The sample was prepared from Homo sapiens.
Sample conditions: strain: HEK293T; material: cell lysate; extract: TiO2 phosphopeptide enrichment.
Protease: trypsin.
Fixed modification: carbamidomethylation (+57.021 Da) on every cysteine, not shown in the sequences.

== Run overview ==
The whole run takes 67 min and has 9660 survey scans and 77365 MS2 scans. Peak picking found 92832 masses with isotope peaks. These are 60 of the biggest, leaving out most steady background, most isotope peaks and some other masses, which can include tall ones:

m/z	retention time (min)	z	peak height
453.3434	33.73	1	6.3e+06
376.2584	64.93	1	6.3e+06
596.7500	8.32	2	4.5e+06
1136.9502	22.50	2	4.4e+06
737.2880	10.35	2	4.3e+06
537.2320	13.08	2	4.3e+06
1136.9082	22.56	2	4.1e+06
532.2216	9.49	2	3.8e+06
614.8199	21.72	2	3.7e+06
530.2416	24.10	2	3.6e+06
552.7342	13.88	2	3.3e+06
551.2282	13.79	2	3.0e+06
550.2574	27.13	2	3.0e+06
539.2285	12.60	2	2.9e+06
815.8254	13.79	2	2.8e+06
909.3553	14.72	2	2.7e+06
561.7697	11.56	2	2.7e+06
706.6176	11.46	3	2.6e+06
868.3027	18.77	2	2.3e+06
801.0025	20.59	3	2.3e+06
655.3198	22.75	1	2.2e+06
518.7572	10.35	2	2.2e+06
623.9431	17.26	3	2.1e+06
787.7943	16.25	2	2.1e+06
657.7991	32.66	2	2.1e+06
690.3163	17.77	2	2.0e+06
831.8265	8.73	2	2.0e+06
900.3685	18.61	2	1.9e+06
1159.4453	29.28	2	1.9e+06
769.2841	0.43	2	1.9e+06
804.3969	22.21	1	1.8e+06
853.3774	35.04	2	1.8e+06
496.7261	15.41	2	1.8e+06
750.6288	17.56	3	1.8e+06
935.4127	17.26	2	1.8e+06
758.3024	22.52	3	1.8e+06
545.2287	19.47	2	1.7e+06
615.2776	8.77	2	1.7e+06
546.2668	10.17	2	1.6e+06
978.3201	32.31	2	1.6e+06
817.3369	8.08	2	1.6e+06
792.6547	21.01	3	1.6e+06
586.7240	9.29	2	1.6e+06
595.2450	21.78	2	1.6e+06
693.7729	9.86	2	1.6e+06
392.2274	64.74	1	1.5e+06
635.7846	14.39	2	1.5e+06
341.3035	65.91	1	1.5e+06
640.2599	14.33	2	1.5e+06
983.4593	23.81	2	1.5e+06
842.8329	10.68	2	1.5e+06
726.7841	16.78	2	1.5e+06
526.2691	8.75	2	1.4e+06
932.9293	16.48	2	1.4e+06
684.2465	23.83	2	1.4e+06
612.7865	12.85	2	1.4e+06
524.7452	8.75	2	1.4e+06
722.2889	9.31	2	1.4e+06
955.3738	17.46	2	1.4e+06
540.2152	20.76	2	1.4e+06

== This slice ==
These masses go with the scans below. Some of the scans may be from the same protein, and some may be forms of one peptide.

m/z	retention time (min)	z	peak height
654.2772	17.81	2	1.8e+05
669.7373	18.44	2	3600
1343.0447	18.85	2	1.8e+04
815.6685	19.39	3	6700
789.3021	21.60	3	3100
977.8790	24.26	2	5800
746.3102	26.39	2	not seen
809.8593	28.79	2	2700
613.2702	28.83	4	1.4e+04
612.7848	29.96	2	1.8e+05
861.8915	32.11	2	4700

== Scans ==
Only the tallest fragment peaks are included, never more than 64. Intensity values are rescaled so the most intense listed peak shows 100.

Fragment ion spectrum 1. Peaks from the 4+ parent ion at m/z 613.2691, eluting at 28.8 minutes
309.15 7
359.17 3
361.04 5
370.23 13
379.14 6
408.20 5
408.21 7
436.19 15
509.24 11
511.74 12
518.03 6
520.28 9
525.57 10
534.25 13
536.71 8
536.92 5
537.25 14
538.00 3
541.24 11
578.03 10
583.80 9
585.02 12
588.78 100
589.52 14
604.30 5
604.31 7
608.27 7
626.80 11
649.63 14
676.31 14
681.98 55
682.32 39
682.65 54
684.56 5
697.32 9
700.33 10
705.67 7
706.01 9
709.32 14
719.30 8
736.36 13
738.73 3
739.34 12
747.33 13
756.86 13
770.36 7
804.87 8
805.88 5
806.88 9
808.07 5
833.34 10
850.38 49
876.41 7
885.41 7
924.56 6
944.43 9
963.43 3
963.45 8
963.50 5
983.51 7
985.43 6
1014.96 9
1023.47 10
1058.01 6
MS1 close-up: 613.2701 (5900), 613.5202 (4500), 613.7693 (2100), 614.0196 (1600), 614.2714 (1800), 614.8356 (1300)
Plausible peptides:
1) AS[Phospho]PAPGSGHPEGPGAHLDMNSLDR	80%
2) ASPAPGS[Phospho]GHPEGPGAHLDMNSLDR	10%
The site of the modification is ambiguous.
Protein: Mitochondrial import receptor subunit TOM70 (TOMM70, O94826)
Labelled peaks (top candidate): 309.15 (b4-H3PO4) | 359.17 (y6-H2O 2+) | 436.19 (int. PGSGH) | 536.92 (y15 3+) | 588.78 (precursor-H3PO4 4+) | 604.31 (y5) | 626.80 (b15-H3PO4 2+) | 649.63 (y19 3+) | 681.98 (y20 3+) | 705.67 (y21 3+) | 747.33 (y14-H2O 2+) | 804.87 (y15 2+) | 833.34 (y7-NH3) | 850.38 (y7) | 963.45 (y8)

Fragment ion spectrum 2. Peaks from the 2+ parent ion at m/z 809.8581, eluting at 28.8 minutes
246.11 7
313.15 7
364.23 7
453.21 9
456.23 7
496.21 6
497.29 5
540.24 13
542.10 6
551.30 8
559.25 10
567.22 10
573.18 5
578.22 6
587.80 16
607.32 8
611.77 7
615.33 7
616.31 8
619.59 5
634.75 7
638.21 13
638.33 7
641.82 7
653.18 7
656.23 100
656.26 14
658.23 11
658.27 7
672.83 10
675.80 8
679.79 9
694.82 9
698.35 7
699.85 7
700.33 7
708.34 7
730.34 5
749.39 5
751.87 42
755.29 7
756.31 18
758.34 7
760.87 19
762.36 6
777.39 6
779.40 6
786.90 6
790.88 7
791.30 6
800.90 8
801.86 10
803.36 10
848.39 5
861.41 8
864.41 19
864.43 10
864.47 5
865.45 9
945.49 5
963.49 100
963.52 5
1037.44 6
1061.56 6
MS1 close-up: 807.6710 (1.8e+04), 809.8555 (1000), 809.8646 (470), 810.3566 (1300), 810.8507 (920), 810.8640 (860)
Plausible peptides:
1) LHLADAQDVPNTS[Phospho]AS	75%
2) LHLADAQDVPNT[Phospho]SAS	15%
3) LHLADAQDVPNTSAS[Phospho]	10%
The site of the modification is ambiguous.
Protein: Coiled-coil domain-containing protein 28A (CCDC28A, Q8IWP9)
Labelled peaks (top candidate): 246.11 (y3-H3PO4) | 313.15 (int. PNT) | 364.23 (b3) | 587.80 (b11 2+) | 638.21 (y6-H2O) | 638.33 (b12 2+) | 656.23 (y6) | 672.83 (b13-H3PO4 2+) | 708.34 (b14-H3PO4 2+) | 749.39 (b7) | 755.29 (y7) | 760.87 (precursor-H3PO4 2+) | 864.41 (b8) | 945.49 (b9-H2O) | 963.49 (b9)

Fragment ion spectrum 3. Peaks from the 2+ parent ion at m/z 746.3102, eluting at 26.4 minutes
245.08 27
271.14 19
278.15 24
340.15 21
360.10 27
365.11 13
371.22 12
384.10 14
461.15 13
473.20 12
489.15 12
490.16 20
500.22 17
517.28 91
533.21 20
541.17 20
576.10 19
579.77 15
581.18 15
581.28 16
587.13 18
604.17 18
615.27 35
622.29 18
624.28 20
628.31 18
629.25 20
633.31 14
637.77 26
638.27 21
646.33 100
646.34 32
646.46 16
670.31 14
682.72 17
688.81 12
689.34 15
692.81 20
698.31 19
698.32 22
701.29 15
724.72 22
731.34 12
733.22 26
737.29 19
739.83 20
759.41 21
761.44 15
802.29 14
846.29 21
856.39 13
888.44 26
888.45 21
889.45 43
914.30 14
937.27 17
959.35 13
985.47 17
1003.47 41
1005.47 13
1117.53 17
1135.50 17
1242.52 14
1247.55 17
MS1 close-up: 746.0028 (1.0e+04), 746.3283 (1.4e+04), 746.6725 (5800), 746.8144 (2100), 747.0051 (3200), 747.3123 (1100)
Plausible peptides:
1) DEDEDEIEPAAMK	99%
Protein: Nucleolin (NCL, P19338)
Labelled peaks: 245.08 (b2) | 278.15 (y2) | 360.10 (b3) | 461.15 (a4) | 489.15 (b4) | 517.28 (y5) | 604.17 (b5) | 615.27 (y11-H2O 2+) | 624.28 (y11 2+) | 628.31 (y6-H2O) | 646.33 (y6) | 688.81 (y12 2+) | 733.22 (b6) | 759.41 (y7) | 846.29 (b7) | 888.45 (y8) | 985.47 (y9-H2O) | 1003.47 (y9) | 1247.55 (y11)

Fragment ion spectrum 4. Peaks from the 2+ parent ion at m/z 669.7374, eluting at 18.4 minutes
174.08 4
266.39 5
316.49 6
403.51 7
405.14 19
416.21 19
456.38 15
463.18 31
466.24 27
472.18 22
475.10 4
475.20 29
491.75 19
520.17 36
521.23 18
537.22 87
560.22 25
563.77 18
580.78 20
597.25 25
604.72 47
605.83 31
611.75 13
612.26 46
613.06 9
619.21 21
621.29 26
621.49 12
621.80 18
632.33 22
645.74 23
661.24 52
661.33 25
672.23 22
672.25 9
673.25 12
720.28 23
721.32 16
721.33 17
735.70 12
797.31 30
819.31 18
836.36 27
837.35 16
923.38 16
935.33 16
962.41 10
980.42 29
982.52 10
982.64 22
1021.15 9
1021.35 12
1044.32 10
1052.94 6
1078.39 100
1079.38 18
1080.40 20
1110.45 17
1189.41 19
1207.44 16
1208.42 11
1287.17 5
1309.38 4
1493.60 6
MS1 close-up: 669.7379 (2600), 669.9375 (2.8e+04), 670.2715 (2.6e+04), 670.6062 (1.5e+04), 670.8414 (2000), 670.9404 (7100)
Plausible peptides:
1) MEGSDFESS[Phospho]GGR	60%
2) MEGSDFES[Phospho]SGGR	40%
The site of the modification is ambiguous.
Protein: Inhibitor of growth protein 5 (ING5, Q8WYH8)
Labelled peaks (top candidate): 405.14 (b4) | 520.17 (b5) | 661.24 (precursor-NH3 2+) | 672.23 (y6) | 721.33 (y7-H3PO4) | 819.31 (y7) | 836.36 (y8-H3PO4) | 923.38 (y9-H3PO4) | 980.42 (y10-H3PO4) | 1021.35 (y9) | 1078.39 (y10) | 1189.41 (y11-H2O) | 1207.44 (y11)

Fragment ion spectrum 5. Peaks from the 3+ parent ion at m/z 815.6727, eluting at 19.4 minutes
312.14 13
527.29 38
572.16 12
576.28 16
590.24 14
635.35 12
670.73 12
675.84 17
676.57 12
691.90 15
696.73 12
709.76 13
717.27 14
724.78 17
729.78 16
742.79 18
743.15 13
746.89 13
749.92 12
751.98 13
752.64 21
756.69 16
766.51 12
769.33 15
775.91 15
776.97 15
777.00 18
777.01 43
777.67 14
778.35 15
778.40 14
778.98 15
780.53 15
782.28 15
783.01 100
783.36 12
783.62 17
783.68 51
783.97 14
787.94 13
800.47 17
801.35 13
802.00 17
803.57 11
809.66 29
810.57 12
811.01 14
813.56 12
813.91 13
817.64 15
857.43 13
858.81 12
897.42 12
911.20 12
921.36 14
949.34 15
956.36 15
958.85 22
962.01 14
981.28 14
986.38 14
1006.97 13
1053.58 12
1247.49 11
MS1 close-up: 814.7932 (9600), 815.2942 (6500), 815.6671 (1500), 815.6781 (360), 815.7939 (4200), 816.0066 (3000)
Plausible peptides:
1) HTSCS[Phospho]S[Phospho]AGNDSKPVQEAPSVAR	5%
2) HT[Phospho]SCS[Phospho]SAGNDSKPVQEAPSVAR	5%
3) HT[Phospho]SCSS[Phospho]AGNDSKPVQEAPSVAR	5%
4) HTS[Phospho]CS[Phospho]SAGNDSKPVQEAPSVAR	5%
The site of the modification is ambiguous.
Protein: Stromal interaction molecule 2 (STIM2, Q9P246), if the peptide is right
Labelled peaks (top candidate): 527.29 (y10 2+) | 696.73 (b12 2+) | 783.01 (precursor-H3PO4 3+) | 809.66 (precursor-H2O 3+) | 857.43 (y8) | 858.81 (b15 2+) | 958.85 (b17 2+) | 1053.58 (y10)

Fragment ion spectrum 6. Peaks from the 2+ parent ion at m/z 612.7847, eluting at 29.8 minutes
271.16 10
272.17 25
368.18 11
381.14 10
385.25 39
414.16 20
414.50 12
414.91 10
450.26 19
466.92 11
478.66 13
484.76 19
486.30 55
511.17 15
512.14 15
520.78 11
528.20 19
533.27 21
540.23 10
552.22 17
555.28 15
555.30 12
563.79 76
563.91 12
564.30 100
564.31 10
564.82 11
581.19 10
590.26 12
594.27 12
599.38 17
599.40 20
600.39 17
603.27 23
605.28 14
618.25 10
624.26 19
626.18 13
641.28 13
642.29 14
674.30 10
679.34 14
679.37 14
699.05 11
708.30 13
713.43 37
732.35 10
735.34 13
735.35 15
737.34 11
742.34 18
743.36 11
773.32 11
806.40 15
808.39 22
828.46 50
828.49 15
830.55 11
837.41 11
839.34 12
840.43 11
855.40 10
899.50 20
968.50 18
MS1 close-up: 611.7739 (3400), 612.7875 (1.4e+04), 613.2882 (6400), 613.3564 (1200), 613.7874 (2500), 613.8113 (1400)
Plausible peptides:
1) SAS[Phospho]ADNLTLPR	75%
2) S[Phospho]ASADNLTLPR	20%
The site of the modification is ambiguous.
Protein: Cyclin-Y (CCNY, Q8ND76)
Labelled peaks (top candidate): 272.17 (y2) | 385.25 (y3) | 414.16 (b5-H3PO4) | 450.26 (y8 2+) | 484.76 (y9-H3PO4 2+) | 486.30 (y4) | 512.14 (b5) | 528.20 (b6-H3PO4) | 563.79 (precursor-H3PO4 2+) | 564.30 (precursor-H3PO4 2+ M+1) | 599.38 (y5) | 626.18 (b6) | 641.28 (b7-H3PO4) | 713.43 (y6) | 742.34 (b8-H3PO4) | 828.46 (y7) | 855.40 (b9-H3PO4) | 899.50 (y8) | 968.50 (y9-H3PO4)

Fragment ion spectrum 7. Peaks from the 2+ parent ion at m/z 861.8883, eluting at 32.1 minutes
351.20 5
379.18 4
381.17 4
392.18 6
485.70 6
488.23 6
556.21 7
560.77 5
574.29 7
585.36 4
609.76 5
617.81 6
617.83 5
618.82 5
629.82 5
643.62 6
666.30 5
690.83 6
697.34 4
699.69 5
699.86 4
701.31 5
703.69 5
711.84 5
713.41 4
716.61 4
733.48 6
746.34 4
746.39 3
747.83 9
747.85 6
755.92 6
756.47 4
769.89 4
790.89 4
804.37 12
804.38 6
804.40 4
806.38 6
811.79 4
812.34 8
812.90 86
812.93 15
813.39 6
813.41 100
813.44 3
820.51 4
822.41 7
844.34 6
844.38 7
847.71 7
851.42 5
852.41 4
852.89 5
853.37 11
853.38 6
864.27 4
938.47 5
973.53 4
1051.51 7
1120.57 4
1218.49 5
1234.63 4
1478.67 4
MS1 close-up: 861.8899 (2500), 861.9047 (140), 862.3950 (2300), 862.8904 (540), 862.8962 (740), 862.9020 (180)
Plausible peptides:
1) DIYLS[Phospho]PDRTGSSFGK	99%
Protein: U2 small nuclear ribonucleoprotein auxiliary factor 35 kDa subunit-related protein 2 (ZRSR2, Q15696)
Labelled peaks: 351.20 (y3) | 392.18 (b3) | 560.77 (y11-H3PO4 2+) | 574.29 (b5-H3PO4) | 609.76 (y11 2+) | 666.30 (y12 2+) | 747.83 (y13 2+) | 804.37 (y14 2+) | 812.90 (precursor-H3PO4 2+) | 813.41 (precursor-H3PO4 2+ M+1) | 822.41 (y8-NH3) | 852.89 (precursor-H2O 2+) | 853.37 (precursor-NH3 2+) | 1051.51 (y10) | 1218.49 (y11) | 1478.67 (b14-H3PO4)

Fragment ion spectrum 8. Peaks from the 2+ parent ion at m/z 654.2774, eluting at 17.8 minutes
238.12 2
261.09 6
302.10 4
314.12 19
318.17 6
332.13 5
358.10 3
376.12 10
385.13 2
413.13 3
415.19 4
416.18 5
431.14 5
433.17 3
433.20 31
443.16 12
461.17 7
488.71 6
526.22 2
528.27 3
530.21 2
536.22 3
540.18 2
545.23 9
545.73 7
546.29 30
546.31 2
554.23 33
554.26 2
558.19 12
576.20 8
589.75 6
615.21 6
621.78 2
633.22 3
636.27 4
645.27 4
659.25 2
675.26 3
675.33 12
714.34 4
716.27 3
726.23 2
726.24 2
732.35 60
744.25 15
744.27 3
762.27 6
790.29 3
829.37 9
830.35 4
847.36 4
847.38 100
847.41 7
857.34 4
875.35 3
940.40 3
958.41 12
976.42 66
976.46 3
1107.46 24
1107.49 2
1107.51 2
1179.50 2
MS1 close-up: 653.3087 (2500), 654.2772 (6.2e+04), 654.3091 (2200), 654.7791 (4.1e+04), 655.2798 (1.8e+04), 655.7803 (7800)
Plausible peptides:
1) EAMEDGEIDGNK	99%
Protein: Nucleolin (NCL, P19338)
Labelled peaks: 314.12 (b3-H2O) | 318.17 (y3) | 332.13 (b3) | 358.10 (int. MED-H2O) | 376.12 (int. MED) | 415.19 (int. DGEI) | 416.18 (y4-NH3) | 431.14 (int. EDGE) | 433.17 (a4) | 433.20 (y4) | 443.16 (b4-H2O) | 461.17 (b4) | 488.71 (y9 2+) | 528.27 (y5-H2O) | 545.23 (y10-H2O 2+) | 545.73 (y10-NH3 2+) | 546.29 (y5) | 554.23 (y10 2+) | 558.19 (b5-H2O) | 576.20 (b5) | 589.75 (y11 2+) | 615.21 (b6-H2O) | 633.22 (b6) | 645.27 (precursor-H2O 2+) | 675.33 (y6) | 714.34 (y7-H2O) | 732.35 (y7) | 744.25 (b7-H2O) | 762.27 (b7) | 829.37 (y8-H2O) | 830.35 (y8-NH3) | 847.38 (y8) | 857.34 (b8-H2O) | 875.35 (b8) | 958.41 (y9-H2O) | 976.42 (y9) | 1107.46 (y10)

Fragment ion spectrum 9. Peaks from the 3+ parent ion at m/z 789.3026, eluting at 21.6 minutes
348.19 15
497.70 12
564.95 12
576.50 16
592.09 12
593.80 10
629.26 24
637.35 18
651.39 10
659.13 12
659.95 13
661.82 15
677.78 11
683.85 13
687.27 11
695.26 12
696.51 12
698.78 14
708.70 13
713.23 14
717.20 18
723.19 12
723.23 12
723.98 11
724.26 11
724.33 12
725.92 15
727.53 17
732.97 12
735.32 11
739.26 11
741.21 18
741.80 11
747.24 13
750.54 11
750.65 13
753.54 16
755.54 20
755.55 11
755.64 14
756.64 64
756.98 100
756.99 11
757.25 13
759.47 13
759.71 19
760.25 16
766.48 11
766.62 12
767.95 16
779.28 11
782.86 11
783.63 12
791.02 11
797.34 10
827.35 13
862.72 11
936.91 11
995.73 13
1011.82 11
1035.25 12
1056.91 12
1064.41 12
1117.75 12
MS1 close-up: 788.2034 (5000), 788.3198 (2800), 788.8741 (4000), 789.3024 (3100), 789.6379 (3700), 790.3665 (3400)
Plausible peptides:
1) S[Phospho]PMSTNSSVHTGS[Phospho]DVEQDAEK	20%
2) S[Phospho]PMSTNSSVHT[Phospho]GSDVEQDAEK	10%
3) S[Phospho]PMSTNSS[Phospho]VHTGSDVEQDAEK	10%
The site of the modification is ambiguous.
Protein: MYND-type zinc finger-containing chromatin reader ZMYND8 (ZMYND8, Q9ULU4), if the peptide is right
Labelled peaks (top candidate): 687.27 (b7-H3PO4) | 756.64 (precursor-H3PO4 3+) | 756.98 (precursor-H3PO4 3+ M+1) | 783.63 (precursor-NH3 3+) | 936.91 (y18-H3PO4 2+)

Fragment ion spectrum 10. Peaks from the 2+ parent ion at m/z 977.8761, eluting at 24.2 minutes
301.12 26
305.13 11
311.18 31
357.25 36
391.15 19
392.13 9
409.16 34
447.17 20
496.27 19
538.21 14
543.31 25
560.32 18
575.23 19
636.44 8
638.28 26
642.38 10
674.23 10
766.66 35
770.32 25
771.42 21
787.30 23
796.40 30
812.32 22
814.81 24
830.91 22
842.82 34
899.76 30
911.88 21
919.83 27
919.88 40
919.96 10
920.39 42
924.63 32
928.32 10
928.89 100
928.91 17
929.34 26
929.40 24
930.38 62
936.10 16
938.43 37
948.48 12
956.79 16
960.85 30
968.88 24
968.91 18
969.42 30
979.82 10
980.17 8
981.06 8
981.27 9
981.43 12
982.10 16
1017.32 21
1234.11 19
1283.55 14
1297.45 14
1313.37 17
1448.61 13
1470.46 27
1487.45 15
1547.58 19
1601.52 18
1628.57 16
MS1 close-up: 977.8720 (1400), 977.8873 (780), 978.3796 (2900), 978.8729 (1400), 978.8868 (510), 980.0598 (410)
Plausible peptides:
1) RAT[Phospho]PS[Phospho]PCSS[Phospho]EVGEPIK	60%
2) RAT[Phospho]PS[Phospho]PCS[Phospho]SEVGEPIK	10%
3) RAT[Phospho]PSPCS[Phospho]S[Phospho]EVGEPIK	5%
The site of the modification is ambiguous.
Protein: Teashirt homolog 3 (TSHZ3, Q63HK5), if the peptide is right
Labelled peaks (top candidate): 311.18 (b3-H3PO4) | 357.25 (y3) | 391.15 (b3-H2O) | 392.13 (b3-NH3) | 409.16 (b3) | 543.31 (y5) | 575.23 (b5-H3PO4) | 642.38 (y6) | 771.42 (y7) | 920.39 (y8-H2O) | 928.89 (precursor-H3PO4 2+) | 938.43 (y8) | 968.88 (precursor-H2O 2+) | 1017.32 (b8) | 1313.37 (b10) | 1448.61 (y13-H3PO4)

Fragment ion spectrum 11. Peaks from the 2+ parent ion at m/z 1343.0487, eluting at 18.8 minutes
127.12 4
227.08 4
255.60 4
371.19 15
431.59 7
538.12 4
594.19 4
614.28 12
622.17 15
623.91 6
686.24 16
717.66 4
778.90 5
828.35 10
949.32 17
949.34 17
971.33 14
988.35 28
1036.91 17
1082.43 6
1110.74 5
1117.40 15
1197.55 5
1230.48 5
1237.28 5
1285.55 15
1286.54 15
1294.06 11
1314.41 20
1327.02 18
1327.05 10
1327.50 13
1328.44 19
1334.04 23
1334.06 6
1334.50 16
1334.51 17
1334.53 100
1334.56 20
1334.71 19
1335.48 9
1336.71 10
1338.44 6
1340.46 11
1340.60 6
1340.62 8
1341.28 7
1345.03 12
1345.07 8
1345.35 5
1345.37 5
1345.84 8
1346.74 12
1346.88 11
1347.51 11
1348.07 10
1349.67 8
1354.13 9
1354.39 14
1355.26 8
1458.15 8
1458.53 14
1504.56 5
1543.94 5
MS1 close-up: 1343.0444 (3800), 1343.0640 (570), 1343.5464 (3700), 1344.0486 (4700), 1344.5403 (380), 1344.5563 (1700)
Plausible peptides:
1) QLQEDQENNLQDNQTSNSS[Phospho]PCR	45%
2) QLQEDQENNLQDNQTSNS[Phospho]SPCR	10%
The site of the modification is ambiguous.
Protein: PHD finger protein 3 (PHF3, Q92576), if the peptide is right
Labelled peaks (top candidate): 614.28 (b5) | 686.24 (y5) | 971.33 (y8-NH3) | 988.35 (y8) | 1082.43 (b9-NH3) | 1230.48 (y10) | 1294.06 (precursor-H3PO4 2+) | 1328.44 (y11-NH3) | 1334.04 (precursor-H2O 2+) | 1334.53 (precursor-NH3 2+) | 1340.60 (b11)

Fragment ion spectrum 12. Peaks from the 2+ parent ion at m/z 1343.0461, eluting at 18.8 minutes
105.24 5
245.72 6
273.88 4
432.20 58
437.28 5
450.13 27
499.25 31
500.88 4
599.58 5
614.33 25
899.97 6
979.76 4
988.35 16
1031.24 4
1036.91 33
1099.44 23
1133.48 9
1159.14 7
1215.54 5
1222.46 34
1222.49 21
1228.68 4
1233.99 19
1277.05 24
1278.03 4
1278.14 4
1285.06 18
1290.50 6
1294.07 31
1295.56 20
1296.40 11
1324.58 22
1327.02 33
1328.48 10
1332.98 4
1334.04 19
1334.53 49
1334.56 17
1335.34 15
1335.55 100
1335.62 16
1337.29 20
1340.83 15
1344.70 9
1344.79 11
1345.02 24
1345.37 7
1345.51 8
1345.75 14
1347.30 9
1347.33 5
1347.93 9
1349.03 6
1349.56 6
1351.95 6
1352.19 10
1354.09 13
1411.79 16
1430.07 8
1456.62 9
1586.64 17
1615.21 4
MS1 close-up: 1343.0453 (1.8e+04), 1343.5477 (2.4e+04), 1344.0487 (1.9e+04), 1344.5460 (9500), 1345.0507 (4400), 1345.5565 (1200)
Plausible peptides:
1) QLQEDQENNLQDNQTSNSS[Phospho]PCR	80%
2) QLQEDQENNLQDNQTSNS[Phospho]SPCR	5%
The site of the modification is ambiguous.
Protein: PHD finger protein 3 (PHF3, Q92576)
Labelled peaks (top candidate): 432.20 (y3) | 499.25 (b4) | 988.35 (y8) | 1222.49 (y20 2+) | 1294.07 (precursor-H3PO4 2+) | 1328.48 (y11-NH3) | 1334.04 (precursor-H2O 2+) | 1334.53 (precursor-NH3 2+) | 1345.51 (y11) | 1586.64 (y13)

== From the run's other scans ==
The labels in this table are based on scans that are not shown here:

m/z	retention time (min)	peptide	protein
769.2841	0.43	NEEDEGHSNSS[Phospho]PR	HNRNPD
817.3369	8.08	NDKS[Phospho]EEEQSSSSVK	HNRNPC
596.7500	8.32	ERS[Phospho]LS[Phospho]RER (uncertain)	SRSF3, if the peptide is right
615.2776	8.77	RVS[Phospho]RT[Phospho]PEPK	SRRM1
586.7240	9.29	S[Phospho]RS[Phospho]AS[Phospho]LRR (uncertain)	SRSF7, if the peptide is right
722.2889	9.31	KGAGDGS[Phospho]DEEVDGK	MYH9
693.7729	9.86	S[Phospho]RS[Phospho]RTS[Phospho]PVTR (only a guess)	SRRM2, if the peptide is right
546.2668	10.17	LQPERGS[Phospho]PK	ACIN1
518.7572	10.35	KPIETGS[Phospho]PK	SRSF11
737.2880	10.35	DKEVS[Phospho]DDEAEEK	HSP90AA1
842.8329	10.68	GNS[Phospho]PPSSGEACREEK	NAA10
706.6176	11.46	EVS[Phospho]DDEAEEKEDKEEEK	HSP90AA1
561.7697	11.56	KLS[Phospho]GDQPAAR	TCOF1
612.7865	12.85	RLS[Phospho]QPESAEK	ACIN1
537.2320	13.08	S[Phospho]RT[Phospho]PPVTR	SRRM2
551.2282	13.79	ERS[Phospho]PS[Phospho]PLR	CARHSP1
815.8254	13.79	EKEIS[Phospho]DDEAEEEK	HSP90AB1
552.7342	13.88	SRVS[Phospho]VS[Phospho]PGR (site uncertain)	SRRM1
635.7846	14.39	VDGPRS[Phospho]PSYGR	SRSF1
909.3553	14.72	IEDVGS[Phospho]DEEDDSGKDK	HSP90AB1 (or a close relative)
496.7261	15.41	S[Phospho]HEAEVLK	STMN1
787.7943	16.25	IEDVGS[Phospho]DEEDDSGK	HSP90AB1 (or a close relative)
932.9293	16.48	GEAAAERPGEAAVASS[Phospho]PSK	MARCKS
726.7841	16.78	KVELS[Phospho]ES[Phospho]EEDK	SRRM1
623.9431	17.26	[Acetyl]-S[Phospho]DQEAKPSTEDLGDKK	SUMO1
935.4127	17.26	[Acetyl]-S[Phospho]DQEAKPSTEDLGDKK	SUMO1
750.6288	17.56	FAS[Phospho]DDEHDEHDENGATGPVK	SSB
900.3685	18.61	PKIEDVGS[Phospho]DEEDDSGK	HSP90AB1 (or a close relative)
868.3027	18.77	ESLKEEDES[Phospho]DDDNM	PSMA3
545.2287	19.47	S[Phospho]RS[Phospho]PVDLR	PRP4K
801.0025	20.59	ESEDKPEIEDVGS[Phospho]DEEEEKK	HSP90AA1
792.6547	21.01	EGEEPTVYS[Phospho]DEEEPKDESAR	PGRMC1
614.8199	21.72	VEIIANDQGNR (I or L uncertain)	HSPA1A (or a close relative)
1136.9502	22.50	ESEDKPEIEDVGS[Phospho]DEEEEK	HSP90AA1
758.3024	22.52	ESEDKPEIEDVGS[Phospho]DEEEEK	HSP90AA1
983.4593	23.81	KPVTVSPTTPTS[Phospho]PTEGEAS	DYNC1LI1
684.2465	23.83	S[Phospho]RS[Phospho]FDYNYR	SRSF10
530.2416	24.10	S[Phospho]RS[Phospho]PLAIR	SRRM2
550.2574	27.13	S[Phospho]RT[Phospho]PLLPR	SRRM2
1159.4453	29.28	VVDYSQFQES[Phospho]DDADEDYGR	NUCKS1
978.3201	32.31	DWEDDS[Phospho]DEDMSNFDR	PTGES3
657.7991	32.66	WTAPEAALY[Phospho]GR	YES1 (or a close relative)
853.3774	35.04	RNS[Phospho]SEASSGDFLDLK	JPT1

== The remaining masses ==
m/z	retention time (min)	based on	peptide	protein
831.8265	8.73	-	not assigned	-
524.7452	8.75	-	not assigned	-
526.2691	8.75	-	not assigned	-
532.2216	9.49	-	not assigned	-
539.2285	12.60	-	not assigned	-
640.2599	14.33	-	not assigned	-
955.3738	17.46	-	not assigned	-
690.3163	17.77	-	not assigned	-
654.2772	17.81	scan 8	EAMEDGEIDGNK	NCL
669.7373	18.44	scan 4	MEGSDFESS[Phospho]GGR (site uncertain)	ING5
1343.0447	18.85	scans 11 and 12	QLQEDQENNLQDNQTSNSS[Phospho]PCR (site uncertain)	PHF3
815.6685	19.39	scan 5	HTSCS[Phospho]S[Phospho]AGNDSKPVQEAPSVAR (only a guess)	STIM2, if the peptide is right
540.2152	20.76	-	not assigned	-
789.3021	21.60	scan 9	S[Phospho]PMSTNSSVHTGS[Phospho]DVEQDAEK (only a guess)	ZMYND8, if the peptide is right
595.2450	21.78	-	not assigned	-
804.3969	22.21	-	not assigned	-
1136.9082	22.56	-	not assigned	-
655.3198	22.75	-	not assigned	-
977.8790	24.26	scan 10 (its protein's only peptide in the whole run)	RAT[Phospho]PS[Phospho]PCSS[Phospho]EVGEPIK (uncertain)	TSHZ3, if the peptide is right (rests on one peptide)
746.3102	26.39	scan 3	DEDEDEIEPAAMK	NCL
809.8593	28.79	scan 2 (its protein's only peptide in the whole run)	LHLADAQDVPNTS[Phospho]AS (site uncertain)	CCDC28A (rests on one peptide)
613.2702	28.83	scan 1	AS[Phospho]PAPGSGHPEGPGAHLDMNSLDR (site uncertain)	TOMM70
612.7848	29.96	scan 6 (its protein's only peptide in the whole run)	SAS[Phospho]ADNLTLPR (site uncertain)	CCNY (rests on one peptide)
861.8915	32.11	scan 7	DIYLS[Phospho]PDRTGSSFGK	ZRSR2
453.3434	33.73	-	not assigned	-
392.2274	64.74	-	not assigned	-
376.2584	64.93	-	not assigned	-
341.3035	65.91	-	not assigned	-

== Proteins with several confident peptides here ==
- Scans 3 and 8: 2 peptides of Nucleolin (NCL, P19338). These scans cover residues 164-176 and 628-639 of its 710 residues.